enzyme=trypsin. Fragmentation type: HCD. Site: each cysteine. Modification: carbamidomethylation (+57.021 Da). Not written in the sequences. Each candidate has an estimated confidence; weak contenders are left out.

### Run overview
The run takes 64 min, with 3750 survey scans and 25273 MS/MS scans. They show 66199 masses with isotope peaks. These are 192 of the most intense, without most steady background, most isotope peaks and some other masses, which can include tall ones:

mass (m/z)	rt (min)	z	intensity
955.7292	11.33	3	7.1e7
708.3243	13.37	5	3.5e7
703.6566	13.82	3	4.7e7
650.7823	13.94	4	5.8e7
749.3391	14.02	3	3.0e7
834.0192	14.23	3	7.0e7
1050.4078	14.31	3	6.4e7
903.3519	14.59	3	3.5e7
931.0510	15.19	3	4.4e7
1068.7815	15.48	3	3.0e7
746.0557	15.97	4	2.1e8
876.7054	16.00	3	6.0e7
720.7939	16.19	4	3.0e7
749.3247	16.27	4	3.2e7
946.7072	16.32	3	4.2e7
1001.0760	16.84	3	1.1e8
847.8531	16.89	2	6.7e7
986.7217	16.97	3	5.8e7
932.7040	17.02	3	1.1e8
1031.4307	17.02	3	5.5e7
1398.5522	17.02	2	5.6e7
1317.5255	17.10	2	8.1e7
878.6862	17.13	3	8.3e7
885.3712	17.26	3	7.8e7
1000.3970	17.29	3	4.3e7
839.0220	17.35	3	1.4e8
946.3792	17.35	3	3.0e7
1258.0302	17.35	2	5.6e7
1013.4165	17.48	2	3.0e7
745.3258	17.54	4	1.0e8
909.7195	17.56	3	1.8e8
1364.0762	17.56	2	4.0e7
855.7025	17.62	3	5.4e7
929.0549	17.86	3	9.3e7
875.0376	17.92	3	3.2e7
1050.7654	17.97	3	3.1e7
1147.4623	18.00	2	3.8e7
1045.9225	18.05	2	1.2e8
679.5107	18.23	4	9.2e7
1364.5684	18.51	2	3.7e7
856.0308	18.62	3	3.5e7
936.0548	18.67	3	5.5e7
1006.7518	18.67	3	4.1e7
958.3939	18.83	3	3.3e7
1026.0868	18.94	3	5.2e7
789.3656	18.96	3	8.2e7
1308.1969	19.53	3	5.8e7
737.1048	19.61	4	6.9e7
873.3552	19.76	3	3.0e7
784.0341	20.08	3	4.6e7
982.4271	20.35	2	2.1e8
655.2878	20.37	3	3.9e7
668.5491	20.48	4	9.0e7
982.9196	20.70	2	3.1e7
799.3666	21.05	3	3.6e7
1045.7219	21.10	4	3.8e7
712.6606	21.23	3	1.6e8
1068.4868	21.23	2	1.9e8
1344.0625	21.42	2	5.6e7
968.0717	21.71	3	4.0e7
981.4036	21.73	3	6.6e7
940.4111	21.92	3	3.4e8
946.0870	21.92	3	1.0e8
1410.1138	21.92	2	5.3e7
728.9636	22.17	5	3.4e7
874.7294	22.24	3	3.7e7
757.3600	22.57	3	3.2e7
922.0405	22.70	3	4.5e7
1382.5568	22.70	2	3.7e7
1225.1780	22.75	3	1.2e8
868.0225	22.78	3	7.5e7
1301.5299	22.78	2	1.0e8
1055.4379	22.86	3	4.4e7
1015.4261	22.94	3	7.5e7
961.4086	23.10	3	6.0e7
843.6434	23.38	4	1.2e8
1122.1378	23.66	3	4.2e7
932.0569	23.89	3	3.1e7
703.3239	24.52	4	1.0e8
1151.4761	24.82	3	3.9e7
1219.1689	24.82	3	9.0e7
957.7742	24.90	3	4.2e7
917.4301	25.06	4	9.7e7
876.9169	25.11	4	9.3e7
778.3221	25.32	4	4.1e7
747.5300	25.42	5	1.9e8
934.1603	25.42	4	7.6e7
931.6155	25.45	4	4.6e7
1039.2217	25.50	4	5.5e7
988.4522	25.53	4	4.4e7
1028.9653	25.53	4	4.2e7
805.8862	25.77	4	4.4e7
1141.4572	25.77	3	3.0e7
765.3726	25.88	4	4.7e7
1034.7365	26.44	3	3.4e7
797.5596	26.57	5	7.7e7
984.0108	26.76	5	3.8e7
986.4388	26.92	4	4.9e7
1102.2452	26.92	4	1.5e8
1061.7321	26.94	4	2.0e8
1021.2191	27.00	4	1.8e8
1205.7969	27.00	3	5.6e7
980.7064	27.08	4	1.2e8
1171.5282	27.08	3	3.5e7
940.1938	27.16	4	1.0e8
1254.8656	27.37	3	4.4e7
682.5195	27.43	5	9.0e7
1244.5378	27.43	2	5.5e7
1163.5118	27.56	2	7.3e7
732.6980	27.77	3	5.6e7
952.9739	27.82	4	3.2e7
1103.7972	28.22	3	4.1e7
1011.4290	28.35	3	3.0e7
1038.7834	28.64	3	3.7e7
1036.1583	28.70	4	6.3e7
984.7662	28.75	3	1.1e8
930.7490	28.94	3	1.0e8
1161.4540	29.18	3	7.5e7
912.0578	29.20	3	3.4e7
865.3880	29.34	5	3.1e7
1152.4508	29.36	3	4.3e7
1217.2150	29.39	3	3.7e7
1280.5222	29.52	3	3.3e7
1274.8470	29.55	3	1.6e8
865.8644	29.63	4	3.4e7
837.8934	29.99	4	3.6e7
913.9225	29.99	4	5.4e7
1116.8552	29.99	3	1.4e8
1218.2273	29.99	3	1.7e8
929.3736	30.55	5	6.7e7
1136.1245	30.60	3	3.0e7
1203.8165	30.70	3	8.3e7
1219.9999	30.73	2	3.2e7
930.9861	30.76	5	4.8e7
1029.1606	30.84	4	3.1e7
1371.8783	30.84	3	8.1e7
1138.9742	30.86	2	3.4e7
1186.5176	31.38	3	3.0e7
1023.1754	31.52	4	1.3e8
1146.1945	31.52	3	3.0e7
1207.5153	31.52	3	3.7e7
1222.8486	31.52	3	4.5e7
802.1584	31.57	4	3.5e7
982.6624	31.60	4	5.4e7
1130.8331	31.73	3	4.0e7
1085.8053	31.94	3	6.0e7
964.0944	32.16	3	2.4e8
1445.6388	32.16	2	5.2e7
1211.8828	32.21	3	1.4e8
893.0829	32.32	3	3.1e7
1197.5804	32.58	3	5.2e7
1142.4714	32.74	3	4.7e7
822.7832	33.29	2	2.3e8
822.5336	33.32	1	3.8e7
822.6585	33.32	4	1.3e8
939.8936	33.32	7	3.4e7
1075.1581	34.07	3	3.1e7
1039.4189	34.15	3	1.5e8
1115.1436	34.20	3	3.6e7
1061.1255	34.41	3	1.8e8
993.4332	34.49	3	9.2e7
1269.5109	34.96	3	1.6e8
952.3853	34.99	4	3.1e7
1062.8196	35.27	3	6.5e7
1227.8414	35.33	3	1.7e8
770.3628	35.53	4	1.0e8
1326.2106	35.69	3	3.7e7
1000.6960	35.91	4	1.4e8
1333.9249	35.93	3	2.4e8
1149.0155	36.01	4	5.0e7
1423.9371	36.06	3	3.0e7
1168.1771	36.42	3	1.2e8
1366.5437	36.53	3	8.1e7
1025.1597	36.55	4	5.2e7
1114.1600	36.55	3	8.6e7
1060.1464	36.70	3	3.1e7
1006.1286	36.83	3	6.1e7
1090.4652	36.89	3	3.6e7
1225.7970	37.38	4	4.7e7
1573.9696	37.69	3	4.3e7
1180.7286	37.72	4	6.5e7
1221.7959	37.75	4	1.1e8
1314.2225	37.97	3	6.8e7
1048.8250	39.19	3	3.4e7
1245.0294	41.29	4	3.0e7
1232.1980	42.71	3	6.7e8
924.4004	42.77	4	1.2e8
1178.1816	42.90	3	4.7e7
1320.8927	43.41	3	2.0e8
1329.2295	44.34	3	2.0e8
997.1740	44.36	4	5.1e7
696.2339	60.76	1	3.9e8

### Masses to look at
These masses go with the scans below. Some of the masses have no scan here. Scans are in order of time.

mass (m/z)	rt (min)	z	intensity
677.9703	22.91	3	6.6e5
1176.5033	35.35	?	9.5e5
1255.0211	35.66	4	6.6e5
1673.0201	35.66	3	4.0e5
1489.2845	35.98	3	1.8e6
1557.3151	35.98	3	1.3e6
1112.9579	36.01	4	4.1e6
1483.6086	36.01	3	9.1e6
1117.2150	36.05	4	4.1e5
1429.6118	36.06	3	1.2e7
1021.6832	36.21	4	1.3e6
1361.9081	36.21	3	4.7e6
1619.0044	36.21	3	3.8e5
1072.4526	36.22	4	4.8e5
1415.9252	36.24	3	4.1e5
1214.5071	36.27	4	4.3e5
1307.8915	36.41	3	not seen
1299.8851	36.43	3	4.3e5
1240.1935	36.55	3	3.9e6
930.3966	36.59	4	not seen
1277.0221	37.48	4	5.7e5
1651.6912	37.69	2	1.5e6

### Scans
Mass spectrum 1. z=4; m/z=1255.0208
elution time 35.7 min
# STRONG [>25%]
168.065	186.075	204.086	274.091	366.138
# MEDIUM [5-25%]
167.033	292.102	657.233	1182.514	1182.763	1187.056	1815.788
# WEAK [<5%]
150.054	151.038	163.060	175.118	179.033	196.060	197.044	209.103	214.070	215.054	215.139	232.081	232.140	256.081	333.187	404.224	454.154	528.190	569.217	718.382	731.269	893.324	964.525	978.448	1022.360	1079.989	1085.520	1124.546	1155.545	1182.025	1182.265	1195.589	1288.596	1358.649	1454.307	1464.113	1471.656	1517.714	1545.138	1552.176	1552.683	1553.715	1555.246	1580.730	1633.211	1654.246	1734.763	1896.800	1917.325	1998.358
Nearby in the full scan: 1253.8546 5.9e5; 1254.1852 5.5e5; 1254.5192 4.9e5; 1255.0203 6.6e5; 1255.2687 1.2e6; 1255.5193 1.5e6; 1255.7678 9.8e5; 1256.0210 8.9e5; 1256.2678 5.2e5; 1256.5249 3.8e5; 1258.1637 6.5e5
Fragment assignments:
| m/z | ion |
|---|---|
| 175.12 | y1 +R |
| 232.14 | y2 +G |
| 333.19 | y3 +T |
| 404.22 | y4 +A |
| 718.38 | y7 +SNL |
| 964.53 | y9 +FV |
| 1124.55 | y10 +C |
| 1195.59 | y11 +A |
| 1358.65 | y12 +Y |
| 978.45 | y18²⁺ |
| 215.14 | b2 +IT |
| 168.07 | HexNAc-2H2O |
| 186.08 | HexNAc-H2O |
| 204.09 | HexNAc |
| 274.09 | NeuAc-H2O |
| 292.10 | NeuAc |
| 366.14 | HexHexNAc |
| 528.19 | Hex2HexNAc |
| 657.23 | HexHexNAcNeuAc |
| 1085.52 | Y0²⁺ |
| 1187.06 | Y1²⁺ |
| 1288.60 | Y2²⁺ |
Possible identities:
* ITPNNN(HexNAc7Hex7NeuAc1)GTYACFVSNLATGR: 90%

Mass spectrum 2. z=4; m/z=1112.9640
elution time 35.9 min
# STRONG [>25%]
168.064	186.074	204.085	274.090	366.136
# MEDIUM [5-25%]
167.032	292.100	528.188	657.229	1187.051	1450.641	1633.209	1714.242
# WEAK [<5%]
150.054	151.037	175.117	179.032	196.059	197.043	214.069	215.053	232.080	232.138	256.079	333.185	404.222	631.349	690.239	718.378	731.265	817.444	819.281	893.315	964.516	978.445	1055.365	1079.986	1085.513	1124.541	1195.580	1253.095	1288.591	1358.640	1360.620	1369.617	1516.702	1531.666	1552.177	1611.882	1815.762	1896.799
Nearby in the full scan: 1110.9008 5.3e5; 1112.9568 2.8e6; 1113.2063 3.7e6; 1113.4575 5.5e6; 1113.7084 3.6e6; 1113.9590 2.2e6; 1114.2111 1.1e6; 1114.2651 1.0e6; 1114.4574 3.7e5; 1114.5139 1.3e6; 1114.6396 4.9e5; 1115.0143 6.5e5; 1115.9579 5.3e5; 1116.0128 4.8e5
Fragment assignments:
| m/z | ion |
|---|---|
| 175.12 | y1 +R |
| 232.14 | y2 +G |
| 333.19 | y3 +T |
| 404.22 | y4 +A |
| 631.35 | y6 +NL |
| 718.38 | y7 +S |
| 817.44 | y8 +V |
| 964.52 | y9 +F |
| 1124.54 | y10 +C |
| 1195.58 | y11 +A |
| 1358.64 | y12 +Y |
| 1516.70 | y14 +GT |
| 978.45 | y18²⁺ |
| 168.06 | HexNAc-2H2O |
| 186.07 | HexNAc-H2O |
| 204.09 | HexNAc |
| 274.09 | NeuAc-H2O |
| 292.10 | NeuAc |
| 366.14 | HexHexNAc |
| 528.19 | Hex2HexNAc |
| 657.23 | HexHexNAcNeuAc |
| 1085.51 | Y0²⁺ |
| 1187.05 | Y1²⁺ |
| 1288.59 | Y2²⁺ |
| 1369.62 | Y3²⁺ |
| 1450.64 | Y4²⁺ |
| 1531.67 | Y5²⁺ |
Possible identities:
* ITPNNN(HexNAc5Hex6NeuAc1)GTYACFVSNLATGR: 90%

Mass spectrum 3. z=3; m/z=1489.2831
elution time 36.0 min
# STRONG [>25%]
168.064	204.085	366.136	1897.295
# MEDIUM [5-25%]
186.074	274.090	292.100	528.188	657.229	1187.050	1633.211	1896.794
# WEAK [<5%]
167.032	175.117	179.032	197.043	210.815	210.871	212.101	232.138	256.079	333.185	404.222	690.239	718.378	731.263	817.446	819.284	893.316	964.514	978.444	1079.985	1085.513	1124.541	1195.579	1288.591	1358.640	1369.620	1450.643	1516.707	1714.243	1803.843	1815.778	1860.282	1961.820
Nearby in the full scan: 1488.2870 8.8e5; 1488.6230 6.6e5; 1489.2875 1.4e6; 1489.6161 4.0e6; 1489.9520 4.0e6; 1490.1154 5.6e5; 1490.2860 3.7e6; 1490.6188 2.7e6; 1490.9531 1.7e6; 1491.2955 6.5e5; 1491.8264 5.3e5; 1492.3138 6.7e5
Fragment assignments:
| m/z | ion |
|---|---|
| 175.12 | y1 +R |
| 232.14 | y2 +G |
| 333.19 | y3 +T |
| 404.22 | y4 +A |
| 718.38 | y7 +SNL |
| 817.45 | y8 +V |
| 964.51 | y9 +F |
| 1124.54 | y10 +C |
| 1195.58 | y11 +A |
| 1358.64 | y12 +Y |
| 1516.71 | y14 +GT |
| 978.44 | y18²⁺ |
| 168.06 | HexNAc-2H2O |
| 186.07 | HexNAc-H2O |
| 204.09 | HexNAc |
| 366.14 | HexHexNAc |
| 528.19 | Hex2HexNAc |
| 1085.51 | Y0²⁺ |
| 1187.05 | Y1²⁺ |
| 1288.59 | Y2²⁺ |
| 1369.62 | Y3²⁺ |
| 1450.64 | Y4²⁺ |
| 212.10 | int(PN) |
Possible identities:
* ITPNNNGTYACFVSNLATGR carrying about 2296 Da of N-glycan of unsettled composition: 90%

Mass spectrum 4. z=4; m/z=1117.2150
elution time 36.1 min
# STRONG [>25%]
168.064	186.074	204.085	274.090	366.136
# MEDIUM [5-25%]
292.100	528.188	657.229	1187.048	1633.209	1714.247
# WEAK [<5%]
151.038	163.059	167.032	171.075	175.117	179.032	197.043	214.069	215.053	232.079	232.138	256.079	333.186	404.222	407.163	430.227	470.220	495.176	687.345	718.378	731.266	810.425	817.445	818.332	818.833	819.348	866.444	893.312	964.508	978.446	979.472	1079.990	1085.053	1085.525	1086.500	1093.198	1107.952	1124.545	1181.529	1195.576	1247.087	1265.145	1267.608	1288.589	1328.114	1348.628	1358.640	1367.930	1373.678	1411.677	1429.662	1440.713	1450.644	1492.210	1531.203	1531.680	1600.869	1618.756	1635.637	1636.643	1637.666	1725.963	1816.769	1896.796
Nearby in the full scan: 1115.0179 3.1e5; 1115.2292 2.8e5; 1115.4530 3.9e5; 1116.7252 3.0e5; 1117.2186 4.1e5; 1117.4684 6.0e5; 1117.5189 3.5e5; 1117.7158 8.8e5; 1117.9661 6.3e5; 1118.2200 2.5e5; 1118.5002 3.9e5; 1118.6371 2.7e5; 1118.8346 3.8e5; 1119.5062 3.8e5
Fragment assignments:
| m/z | ion |
|---|---|
| 175.12 | y1 +R |
| 232.14 | y2 +G |
| 333.19 | y3 +T |
| 404.22 | y4 +A |
| 718.38 | y7 +SNL |
| 817.45 | y8 +V |
| 964.51 | y9 +F |
| 1124.55 | y10 +C |
| 1195.58 | y11 +A |
| 1358.64 | y12 +Y |
| 978.45 | y18²⁺ |
| 168.06 | HexNAc-2H2O |
| 186.07 | HexNAc-H2O |
| 204.09 | HexNAc |
| 366.14 | HexHexNAc |
| 528.19 | Hex2HexNAc |
| 1187.05 | Y1²⁺ |
| 1288.59 | Y2²⁺ |
| 1450.64 | Y4²⁺ |
| 1531.68 | Y5²⁺ |
Possible identities:
* ITPNNNGTYACFVSNLATGR with an N-glycan of about 2296 Da, composition not settled: 90%

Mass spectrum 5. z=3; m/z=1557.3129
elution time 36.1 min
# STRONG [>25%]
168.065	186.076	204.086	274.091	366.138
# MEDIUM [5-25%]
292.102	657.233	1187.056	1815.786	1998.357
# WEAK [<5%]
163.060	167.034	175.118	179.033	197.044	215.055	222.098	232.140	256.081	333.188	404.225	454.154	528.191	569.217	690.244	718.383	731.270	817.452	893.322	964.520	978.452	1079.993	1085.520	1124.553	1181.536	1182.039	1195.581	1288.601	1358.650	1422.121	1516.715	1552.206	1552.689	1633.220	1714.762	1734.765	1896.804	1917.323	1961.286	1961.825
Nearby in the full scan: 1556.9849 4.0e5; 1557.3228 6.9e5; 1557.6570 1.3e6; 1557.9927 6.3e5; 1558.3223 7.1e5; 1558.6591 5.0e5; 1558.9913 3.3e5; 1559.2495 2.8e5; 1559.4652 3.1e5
Fragment assignments:
| m/z | ion |
|---|---|
| 175.12 | y1 +R |
| 232.14 | y2 +G |
| 333.19 | y3 +T |
| 404.23 | y4 +A |
| 718.38 | y7 +SNL |
| 817.45 | y8 +V |
| 964.52 | y9 +F |
| 1124.55 | y10 +C |
| 1195.58 | y11 +A |
| 1358.65 | y12 +Y |
| 1516.72 | y14 +GT |
| 978.45 | y18²⁺ |
| 168.07 | HexNAc-2H2O |
| 186.08 | HexNAc-H2O |
| 204.09 | HexNAc |
| 366.14 | HexHexNAc |
| 528.19 | Hex2HexNAc |
| 1085.52 | Y0²⁺ |
| 1187.06 | Y1²⁺ |
| 1288.60 | Y2²⁺ |
Possible identities:
* ITPNNNGTYACFVSNLATGR carrying about 2499 Da of N-glycan of unsettled composition, taking the precursor as the M+1 isotope peak: 90%

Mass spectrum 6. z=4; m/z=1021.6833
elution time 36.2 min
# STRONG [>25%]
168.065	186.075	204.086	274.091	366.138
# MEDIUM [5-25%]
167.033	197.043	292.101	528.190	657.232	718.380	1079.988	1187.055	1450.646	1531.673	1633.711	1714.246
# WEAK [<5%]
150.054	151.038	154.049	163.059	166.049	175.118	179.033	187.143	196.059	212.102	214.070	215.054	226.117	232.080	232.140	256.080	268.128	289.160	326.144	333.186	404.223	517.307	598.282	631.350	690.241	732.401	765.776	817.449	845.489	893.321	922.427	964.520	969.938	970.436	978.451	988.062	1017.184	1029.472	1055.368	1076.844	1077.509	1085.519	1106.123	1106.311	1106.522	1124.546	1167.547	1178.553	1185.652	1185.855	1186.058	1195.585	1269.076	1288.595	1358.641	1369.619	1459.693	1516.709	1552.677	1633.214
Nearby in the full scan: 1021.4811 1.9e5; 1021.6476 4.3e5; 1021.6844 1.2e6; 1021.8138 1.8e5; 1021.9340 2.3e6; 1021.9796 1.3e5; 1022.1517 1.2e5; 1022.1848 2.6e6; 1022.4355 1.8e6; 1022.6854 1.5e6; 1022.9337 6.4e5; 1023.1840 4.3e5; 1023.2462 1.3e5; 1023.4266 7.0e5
Fragment assignments:
| m/z | ion |
|---|---|
| 175.12 | y1 +R |
| 232.14 | y2 +G |
| 333.19 | y3 +T |
| 404.22 | y4 +A |
| 517.31 | y5 +L |
| 631.35 | y6 +N |
| 718.38 | y7 +S |
| 817.45 | y8 +V |
| 964.52 | y9 +F |
| 1124.55 | y10 +C |
| 1195.59 | y11 +A |
| 1358.64 | y12 +Y |
| 1459.69 | y13 +T |
| 1516.71 | y14 +G |
| 978.45 | y18²⁺ |
| 1178.55 | y11-NH3 |
| 969.94 | y18-NH3²⁺ |
| 187.14 | a2 |
| 168.07 | HexNAc-2H2O |
| 186.08 | HexNAc-H2O |
| 204.09 | HexNAc |
| 274.09 | NeuAc-H2O |
| 292.10 | NeuAc |
| 366.14 | HexHexNAc |
| 528.19 | Hex2HexNAc |
| 657.23 | HexHexNAcNeuAc |
| 1085.52 | Y0²⁺ |
| 1187.06 | Y1²⁺ |
| 1288.60 | Y2²⁺ |
| 1369.62 | Y3²⁺ |
| 1450.65 | Y4²⁺ |
| 1531.67 | Y5²⁺ |
| 212.10 | int(PN) |
| 326.14 | int(PNN) |
| 970.44 | y18-NH3²⁺ iso1 |
Possible identities:
* ITPNNN(HexNAc4Hex5NeuAc1)GTYACFVSNLATGR: 90%

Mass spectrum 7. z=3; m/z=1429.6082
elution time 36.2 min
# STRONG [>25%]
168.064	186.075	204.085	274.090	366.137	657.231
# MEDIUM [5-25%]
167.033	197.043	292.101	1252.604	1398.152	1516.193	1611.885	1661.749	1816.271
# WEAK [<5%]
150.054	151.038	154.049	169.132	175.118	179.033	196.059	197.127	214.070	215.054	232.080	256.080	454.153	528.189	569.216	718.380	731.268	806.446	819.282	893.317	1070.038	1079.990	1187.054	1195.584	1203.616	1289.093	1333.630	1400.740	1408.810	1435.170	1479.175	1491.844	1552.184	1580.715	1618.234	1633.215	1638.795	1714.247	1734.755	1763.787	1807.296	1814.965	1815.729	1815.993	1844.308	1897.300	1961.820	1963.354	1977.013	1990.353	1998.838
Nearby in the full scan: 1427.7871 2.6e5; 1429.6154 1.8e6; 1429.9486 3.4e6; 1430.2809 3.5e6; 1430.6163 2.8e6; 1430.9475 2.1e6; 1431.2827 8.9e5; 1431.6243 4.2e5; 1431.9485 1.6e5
Fragment assignments: nothing assigned
Possible identities: unidentified

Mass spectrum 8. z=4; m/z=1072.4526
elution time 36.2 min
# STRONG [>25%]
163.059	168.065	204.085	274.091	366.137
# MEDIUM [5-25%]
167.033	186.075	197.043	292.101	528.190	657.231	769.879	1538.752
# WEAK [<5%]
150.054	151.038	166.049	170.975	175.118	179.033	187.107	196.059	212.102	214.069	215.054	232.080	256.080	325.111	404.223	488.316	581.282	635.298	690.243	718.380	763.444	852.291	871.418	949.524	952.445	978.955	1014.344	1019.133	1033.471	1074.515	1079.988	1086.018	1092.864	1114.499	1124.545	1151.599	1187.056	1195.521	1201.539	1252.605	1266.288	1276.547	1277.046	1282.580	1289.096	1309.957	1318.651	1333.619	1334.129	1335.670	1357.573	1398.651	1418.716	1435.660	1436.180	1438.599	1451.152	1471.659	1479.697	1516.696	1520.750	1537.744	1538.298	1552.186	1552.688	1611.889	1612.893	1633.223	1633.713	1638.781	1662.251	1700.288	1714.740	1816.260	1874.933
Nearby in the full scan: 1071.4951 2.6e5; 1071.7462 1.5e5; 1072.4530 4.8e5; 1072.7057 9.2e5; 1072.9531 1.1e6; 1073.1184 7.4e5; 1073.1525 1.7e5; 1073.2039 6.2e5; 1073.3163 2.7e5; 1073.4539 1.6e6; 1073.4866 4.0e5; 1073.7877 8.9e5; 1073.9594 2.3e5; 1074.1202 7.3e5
Fragment assignments: nothing assigned
Possible identities: unassigned

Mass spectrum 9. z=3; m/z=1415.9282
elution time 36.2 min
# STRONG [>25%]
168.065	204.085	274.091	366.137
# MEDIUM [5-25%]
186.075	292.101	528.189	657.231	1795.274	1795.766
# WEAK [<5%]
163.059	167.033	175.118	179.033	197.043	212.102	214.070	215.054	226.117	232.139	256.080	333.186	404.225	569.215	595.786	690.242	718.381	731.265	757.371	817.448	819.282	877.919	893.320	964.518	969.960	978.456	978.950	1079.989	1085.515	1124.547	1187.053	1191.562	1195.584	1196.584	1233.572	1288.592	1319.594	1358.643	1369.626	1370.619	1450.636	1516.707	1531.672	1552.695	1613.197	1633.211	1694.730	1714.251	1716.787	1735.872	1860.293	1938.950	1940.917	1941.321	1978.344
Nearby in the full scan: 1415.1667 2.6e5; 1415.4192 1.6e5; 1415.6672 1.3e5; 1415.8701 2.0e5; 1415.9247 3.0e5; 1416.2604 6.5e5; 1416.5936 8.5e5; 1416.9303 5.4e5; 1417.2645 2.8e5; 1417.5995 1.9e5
Fragment assignments:
| m/z | ion |
|---|---|
| 175.12 | y1 +R |
| 232.14 | y2 +G |
| 333.19 | y3 +T |
| 404.23 | y4 +A |
| 718.38 | y7 +SNL |
| 817.45 | y8 +V |
| 964.52 | y9 +F |
| 1124.55 | y10 +C |
| 1195.58 | y11 +A |
| 1358.64 | y12 +Y |
| 1516.71 | y14 +GT |
| 978.46 | y18²⁺ |
| 168.07 | HexNAc-2H2O |
| 186.08 | HexNAc-H2O |
| 204.09 | HexNAc |
| 274.09 | NeuAc-H2O |
| 292.10 | NeuAc |
| 366.14 | HexHexNAc |
| 528.19 | Hex2HexNAc |
| 657.23 | HexHexNAcNeuAc |
| 1085.52 | Y0²⁺ |
| 1187.05 | Y1²⁺ |
| 1288.59 | Y2²⁺ |
| 1369.63 | Y3²⁺ |
| 1450.64 | Y4²⁺ |
| 1531.67 | Y5²⁺ |
| 212.10 | int(PN) |
| 978.95 | y18²⁺ iso1 |
| 1196.58 | y11 iso1 |
Possible identities:
* ITPNNN(HexNAc4Hex6NeuAc1)GTYACFVSNLATGR: 90%

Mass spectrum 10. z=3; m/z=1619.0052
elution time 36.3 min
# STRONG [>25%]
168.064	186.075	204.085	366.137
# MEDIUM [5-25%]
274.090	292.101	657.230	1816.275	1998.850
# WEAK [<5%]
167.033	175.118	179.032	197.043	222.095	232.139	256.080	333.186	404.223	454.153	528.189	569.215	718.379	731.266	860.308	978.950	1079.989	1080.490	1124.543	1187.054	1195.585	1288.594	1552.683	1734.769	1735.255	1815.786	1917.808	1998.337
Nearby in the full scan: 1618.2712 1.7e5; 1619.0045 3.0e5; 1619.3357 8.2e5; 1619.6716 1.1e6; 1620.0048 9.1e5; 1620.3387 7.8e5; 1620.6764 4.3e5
Fragment assignments:
| m/z | ion |
|---|---|
| 175.12 | y1 +R |
| 232.14 | y2 +G |
| 333.19 | y3 +T |
| 404.22 | y4 +A |
| 718.38 | y7 +SNL |
| 1124.54 | y10 +CFV |
| 1195.59 | y11 +A |
| 168.06 | HexNAc-2H2O |
| 186.08 | HexNAc-H2O |
| 204.09 | HexNAc |
| 274.09 | NeuAc-H2O |
| 292.10 | NeuAc |
| 366.14 | HexHexNAc |
| 528.19 | Hex2HexNAc |
| 657.23 | HexHexNAcNeuAc |
| 1187.05 | Y1²⁺ |
| 1288.59 | Y2²⁺ |
Possible identities:
* ITPNNN(HexNAc7Hex6NeuAc1)GTYACFVSNLATGR: 90%

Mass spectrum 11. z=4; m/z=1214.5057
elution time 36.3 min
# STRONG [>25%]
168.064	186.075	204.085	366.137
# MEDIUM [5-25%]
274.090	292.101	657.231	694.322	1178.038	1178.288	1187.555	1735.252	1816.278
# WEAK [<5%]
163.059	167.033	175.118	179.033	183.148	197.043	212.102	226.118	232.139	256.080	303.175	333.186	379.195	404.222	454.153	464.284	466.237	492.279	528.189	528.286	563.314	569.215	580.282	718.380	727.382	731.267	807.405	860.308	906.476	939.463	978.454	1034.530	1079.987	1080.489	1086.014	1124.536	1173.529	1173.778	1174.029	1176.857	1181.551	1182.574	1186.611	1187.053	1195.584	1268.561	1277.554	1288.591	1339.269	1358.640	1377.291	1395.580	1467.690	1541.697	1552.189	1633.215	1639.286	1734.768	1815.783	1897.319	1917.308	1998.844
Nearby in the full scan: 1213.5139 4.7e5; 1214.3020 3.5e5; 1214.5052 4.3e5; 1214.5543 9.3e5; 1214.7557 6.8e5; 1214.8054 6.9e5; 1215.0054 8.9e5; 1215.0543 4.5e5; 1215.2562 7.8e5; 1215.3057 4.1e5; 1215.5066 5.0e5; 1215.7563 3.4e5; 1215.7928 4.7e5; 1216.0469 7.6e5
Fragment assignments:
| m/z | ion |
|---|---|
| 175.12 | y1 +R |
| 232.14 | y2 +G |
| 333.19 | y3 +T |
| 404.22 | y4 +A |
| 718.38 | y7 +SNL |
| 1124.54 | y10 +CFV |
| 1195.58 | y11 +A |
| 1358.64 | y12 +Y |
| 978.45 | y18²⁺ |
| 168.06 | HexNAc-2H2O |
| 186.08 | HexNAc-H2O |
| 204.09 | HexNAc |
| 274.09 | NeuAc-H2O |
| 292.10 | NeuAc |
| 366.14 | HexHexNAc |
| 528.19 | Hex2HexNAc |
| 657.23 | HexHexNAcNeuAc |
| 1187.05 | Y1²⁺ |
| 1288.59 | Y2²⁺ |
| 212.10 | int(PN) |
| 1187.56 | Y1²⁺ iso1 |
Possible identities:
* ITPNNN(HexNAc7Hex6NeuAc1)GTYACFVSNLATGR: 90%

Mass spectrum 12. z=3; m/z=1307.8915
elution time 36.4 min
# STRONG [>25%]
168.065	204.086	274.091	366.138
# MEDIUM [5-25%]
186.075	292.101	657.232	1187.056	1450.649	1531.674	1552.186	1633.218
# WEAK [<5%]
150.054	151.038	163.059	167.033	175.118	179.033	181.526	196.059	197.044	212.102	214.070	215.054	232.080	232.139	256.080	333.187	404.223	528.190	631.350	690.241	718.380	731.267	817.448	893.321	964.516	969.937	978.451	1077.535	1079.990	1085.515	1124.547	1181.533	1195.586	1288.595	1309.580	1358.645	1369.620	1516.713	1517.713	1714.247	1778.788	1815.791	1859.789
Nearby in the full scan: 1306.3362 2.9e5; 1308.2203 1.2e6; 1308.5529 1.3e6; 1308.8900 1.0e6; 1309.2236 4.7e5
Fragment assignments:
| m/z | ion |
|---|---|
| 175.12 | y1 +R |
| 232.14 | y2 +G |
| 333.19 | y3 +T |
| 404.22 | y4 +A |
| 631.35 | y6 +NL |
| 718.38 | y7 +S |
| 817.45 | y8 +V |
| 964.52 | y9 +F |
| 1124.55 | y10 +C |
| 1195.59 | y11 +A |
| 1358.65 | y12 +Y |
| 1516.71 | y14 +GT |
| 978.45 | y18²⁺ |
| 969.94 | y18-NH3²⁺ |
| 168.07 | HexNAc-2H2O |
| 186.08 | HexNAc-H2O |
| 204.09 | HexNAc |
| 274.09 | NeuAc-H2O |
| 292.10 | NeuAc |
| 366.14 | HexHexNAc |
| 528.19 | Hex2HexNAc |
| 657.23 | HexHexNAcNeuAc |
| 1085.52 | Y0²⁺ |
| 1187.06 | Y1²⁺ |
| 1288.60 | Y2²⁺ |
| 1369.62 | Y3²⁺ |
| 1450.65 | Y4²⁺ |
| 1531.67 | Y5²⁺ |
| 212.10 | int(PN) |
| 1517.71 | y14 iso1 |
Possible identities:
* ITPNNN(HexNAc4Hex4NeuAc1)GTYACFVSNLATGR: 90%

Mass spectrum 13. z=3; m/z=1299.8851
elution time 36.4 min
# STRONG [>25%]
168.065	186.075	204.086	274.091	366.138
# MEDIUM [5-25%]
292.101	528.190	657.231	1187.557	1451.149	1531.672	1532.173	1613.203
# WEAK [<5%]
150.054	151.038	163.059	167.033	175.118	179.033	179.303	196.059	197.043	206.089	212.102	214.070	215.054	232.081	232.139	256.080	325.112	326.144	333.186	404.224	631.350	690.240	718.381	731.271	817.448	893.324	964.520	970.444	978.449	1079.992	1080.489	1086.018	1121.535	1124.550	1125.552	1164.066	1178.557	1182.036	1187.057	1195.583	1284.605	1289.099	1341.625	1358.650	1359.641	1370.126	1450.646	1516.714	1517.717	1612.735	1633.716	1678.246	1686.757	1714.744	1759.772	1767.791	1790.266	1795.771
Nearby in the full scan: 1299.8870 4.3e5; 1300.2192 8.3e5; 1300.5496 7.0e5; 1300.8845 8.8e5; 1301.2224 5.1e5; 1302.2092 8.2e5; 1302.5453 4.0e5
Fragment assignments:
| m/z | ion |
|---|---|
| 175.12 | y1 +R |
| 232.14 | y2 +G |
| 333.19 | y3 +T |
| 404.22 | y4 +A |
| 631.35 | y6 +NL |
| 718.38 | y7 +S |
| 817.45 | y8 +V |
| 964.52 | y9 +F |
| 1124.55 | y10 +C |
| 1195.58 | y11 +A |
| 1358.65 | y12 +Y |
| 1516.71 | y14 +GT |
| 978.45 | y18²⁺ |
| 1178.56 | y11-NH3 |
| 1341.63 | y12-NH3 |
| 1612.74 | y15-H2O |
| 168.07 | HexNAc-2H2O |
| 186.08 | HexNAc-H2O |
| 204.09 | HexNAc |
| 366.14 | HexHexNAc |
| 528.19 | Hex2HexNAc |
| 1187.06 | Y1²⁺ |
| 1450.65 | Y4²⁺ |
| 1531.67 | Y5²⁺ |
| 212.10 | int(PN) |
| 326.14 | int(PNN) |
| 1125.55 | y10 iso1 |
| 1187.56 | Y1²⁺ iso1 |
| 1451.15 | Y4²⁺ iso1 |
| 1517.72 | y14 iso1 |
| 1532.17 | Y5²⁺ iso1 |
Possible identities:
* ITPNNNGTYACFVSNLATGR with an N-glycan of about 1728 Da, composition not settled: 90%

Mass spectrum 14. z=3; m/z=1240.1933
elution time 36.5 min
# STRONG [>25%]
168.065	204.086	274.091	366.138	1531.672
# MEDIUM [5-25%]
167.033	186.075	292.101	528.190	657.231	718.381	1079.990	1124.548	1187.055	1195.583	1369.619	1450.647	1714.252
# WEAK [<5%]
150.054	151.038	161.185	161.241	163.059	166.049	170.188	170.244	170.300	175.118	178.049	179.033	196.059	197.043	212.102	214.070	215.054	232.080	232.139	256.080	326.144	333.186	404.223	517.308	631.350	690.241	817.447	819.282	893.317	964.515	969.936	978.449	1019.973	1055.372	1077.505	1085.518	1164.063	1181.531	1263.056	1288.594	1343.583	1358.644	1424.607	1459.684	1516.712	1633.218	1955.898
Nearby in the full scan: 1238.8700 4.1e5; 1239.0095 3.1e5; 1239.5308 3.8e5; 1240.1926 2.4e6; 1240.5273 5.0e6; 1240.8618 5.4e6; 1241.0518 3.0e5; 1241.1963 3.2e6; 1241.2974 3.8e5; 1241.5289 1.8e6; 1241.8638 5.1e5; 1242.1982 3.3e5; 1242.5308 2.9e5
Fragment assignments:
| m/z | ion |
|---|---|
| 175.12 | y1 +R |
| 232.14 | y2 +G |
| 333.19 | y3 +T |
| 404.22 | y4 +A |
| 517.31 | y5 +L |
| 631.35 | y6 +N |
| 718.38 | y7 +S |
| 817.45 | y8 +V |
| 964.52 | y9 +F |
| 1124.55 | y10 +C |
| 1195.58 | y11 +A |
| 1358.64 | y12 +Y |
| 1459.68 | y13 +T |
| 1516.71 | y14 +G |
| 1955.90 | y18 |
| 978.45 | y18²⁺ |
| 969.94 | y18-NH3²⁺ |
| 1019.97 | y19-H2O²⁺ |
| 168.07 | HexNAc-2H2O |
| 186.08 | HexNAc-H2O |
| 204.09 | HexNAc |
| 274.09 | NeuAc-H2O |
| 292.10 | NeuAc |
| 366.14 | HexHexNAc |
| 528.19 | Hex2HexNAc |
| 657.23 | HexHexNAcNeuAc |
| 1085.52 | Y0²⁺ |
| 1187.06 | Y1²⁺ |
| 1288.59 | Y2²⁺ |
| 1369.62 | Y3²⁺ |
| 1450.65 | Y4²⁺ |
| 1531.67 | Y5²⁺ |
| 212.10 | int(PN) |
| 326.14 | int(PNN) |
Possible identities:
* ITPNNN(HexNAc3Hex4NeuAc1)GTYACFVSNLATGR: 90%

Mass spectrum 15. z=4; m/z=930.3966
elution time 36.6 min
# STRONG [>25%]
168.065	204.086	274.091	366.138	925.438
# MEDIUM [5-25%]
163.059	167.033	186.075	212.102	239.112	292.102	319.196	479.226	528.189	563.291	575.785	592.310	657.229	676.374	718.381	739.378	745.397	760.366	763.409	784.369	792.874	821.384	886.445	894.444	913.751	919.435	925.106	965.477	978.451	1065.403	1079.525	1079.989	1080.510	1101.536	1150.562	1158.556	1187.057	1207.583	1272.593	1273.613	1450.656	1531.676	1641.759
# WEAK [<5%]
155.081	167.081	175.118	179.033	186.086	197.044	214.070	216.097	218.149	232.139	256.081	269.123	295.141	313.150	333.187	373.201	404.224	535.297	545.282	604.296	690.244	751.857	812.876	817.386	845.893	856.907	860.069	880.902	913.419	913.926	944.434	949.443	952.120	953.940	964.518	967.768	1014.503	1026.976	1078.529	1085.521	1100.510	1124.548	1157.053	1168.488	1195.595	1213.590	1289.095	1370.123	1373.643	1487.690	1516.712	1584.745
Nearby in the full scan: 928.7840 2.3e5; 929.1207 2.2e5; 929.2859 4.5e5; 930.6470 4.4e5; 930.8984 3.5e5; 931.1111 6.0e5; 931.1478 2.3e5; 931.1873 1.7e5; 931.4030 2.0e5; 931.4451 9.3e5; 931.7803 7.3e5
Fragment assignments:
| m/z | ion |
|---|---|
| 175.12 | y1 +R |
| 232.14 | y2 +G |
| 333.19 | y3 +T |
| 404.22 | y4 +A |
| 718.38 | y7 +SNL |
| 964.52 | y9 +FV |
| 1124.55 | y10 +C |
| 1516.71 | y14 |
| 978.45 | y18²⁺ |
| 168.07 | HexNAc-2H2O |
| 186.08 | HexNAc-H2O |
| 204.09 | HexNAc |
| 274.09 | NeuAc-H2O |
| 292.10 | NeuAc |
| 366.14 | HexHexNAc |
| 528.19 | Hex2HexNAc |
| 657.23 | HexHexNAcNeuAc |
| 913.42 | Y3³⁺ |
| 1085.52 | Y0²⁺ |
| 1187.06 | Y1²⁺ |
| 1450.66 | Y4²⁺ |
| 1531.68 | Y5²⁺ |
| 212.10 | int(PN) |
| 295.14 | int(TPN-H2O) |
| 313.15 | int(TPN) |
| 913.75 | Y3³⁺ iso1 |
Possible identities:
* ITPNNN(HexNAc3Hex4NeuAc1)GTYACFVSNLATGR: 90%

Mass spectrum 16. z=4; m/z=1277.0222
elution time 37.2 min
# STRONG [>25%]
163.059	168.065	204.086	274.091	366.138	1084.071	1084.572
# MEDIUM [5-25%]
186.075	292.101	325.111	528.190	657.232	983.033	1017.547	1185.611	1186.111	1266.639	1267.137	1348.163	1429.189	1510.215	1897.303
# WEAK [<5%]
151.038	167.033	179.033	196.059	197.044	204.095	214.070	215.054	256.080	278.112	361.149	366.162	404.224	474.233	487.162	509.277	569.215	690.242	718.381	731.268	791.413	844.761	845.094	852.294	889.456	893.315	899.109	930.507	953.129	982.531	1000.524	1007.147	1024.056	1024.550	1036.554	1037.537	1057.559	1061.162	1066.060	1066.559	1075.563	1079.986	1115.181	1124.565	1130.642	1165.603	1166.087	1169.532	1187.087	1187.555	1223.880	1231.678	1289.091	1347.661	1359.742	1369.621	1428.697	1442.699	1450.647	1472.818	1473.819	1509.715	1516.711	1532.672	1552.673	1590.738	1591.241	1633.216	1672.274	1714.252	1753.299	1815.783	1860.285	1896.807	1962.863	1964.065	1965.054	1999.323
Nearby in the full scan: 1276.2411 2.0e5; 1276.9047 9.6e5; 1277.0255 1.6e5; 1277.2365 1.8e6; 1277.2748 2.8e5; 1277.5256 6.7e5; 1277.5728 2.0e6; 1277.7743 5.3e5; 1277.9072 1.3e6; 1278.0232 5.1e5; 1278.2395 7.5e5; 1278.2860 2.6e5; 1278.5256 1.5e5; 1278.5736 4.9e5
Fragment assignments:
| m/z | ion |
|---|---|
| 404.22 | y4 |
| 718.38 | y7 +SNL |
| 1124.57 | y10 +CFV |
| 1516.71 | y14 |
| 1442.70 | y13-NH3 |
| 168.07 | HexNAc-2H2O |
| 186.08 | HexNAc-H2O |
| 204.09 | HexNAc |
| 274.09 | NeuAc-H2O |
| 292.10 | NeuAc |
| 366.14 | HexHexNAc |
| 528.19 | Hex2HexNAc |
| 657.23 | HexHexNAcNeuAc |
| 1369.62 | Y3²⁺ |
| 1450.65 | Y4²⁺ |
Possible identities:
* ITPNNN(HexNAc6Hex7NeuAc2)GTYACFVSNLATGR: 90%

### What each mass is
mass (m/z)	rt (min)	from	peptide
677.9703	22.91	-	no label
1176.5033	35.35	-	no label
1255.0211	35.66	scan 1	ITPNNN(HexNAc7Hex7NeuAc1)GTYACFVSNLATGR
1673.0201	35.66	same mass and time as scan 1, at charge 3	ITPNNN(HexNAc7Hex7NeuAc1)GTYACFVSNLATGR
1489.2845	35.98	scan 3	ITPNNNGTYACFVSNLATGR carrying about 2296 Da of N-glycan of unsettled composition
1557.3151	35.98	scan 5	ITPNNNGTYACFVSNLATGR with an N-glycan of about 2499 Da, composition not settled, taking the precursor as the M+1 isotope peak
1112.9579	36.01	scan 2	ITPNNN(HexNAc5Hex6NeuAc1)GTYACFVSNLATGR
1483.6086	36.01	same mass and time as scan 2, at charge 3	ITPNNN(HexNAc5Hex6NeuAc1)GTYACFVSNLATGR
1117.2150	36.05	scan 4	ITPNNNGTYACFVSNLATGR with an N-glycan of about 2296 Da, composition not settled
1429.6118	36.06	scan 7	no label
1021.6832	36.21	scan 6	ITPNNN(HexNAc4Hex5NeuAc1)GTYACFVSNLATGR
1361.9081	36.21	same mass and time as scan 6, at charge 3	ITPNNN(HexNAc4Hex5NeuAc1)GTYACFVSNLATGR
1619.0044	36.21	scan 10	ITPNNN(HexNAc7Hex6NeuAc1)GTYACFVSNLATGR
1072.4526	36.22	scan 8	no label
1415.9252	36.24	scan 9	ITPNNN(HexNAc4Hex6NeuAc1)GTYACFVSNLATGR
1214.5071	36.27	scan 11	ITPNNN(HexNAc7Hex6NeuAc1)GTYACFVSNLATGR
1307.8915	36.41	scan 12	ITPNNN(HexNAc4Hex4NeuAc1)GTYACFVSNLATGR
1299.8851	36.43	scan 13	ITPNNNGTYACFVSNLATGR with an N-glycan of about 1728 Da, composition not settled
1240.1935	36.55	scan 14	ITPNNN(HexNAc3Hex4NeuAc1)GTYACFVSNLATGR
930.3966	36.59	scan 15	ITPNNN(HexNAc3Hex4NeuAc1)GTYACFVSNLATGR
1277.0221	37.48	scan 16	ITPNNN(HexNAc6Hex7NeuAc2)GTYACFVSNLATGR
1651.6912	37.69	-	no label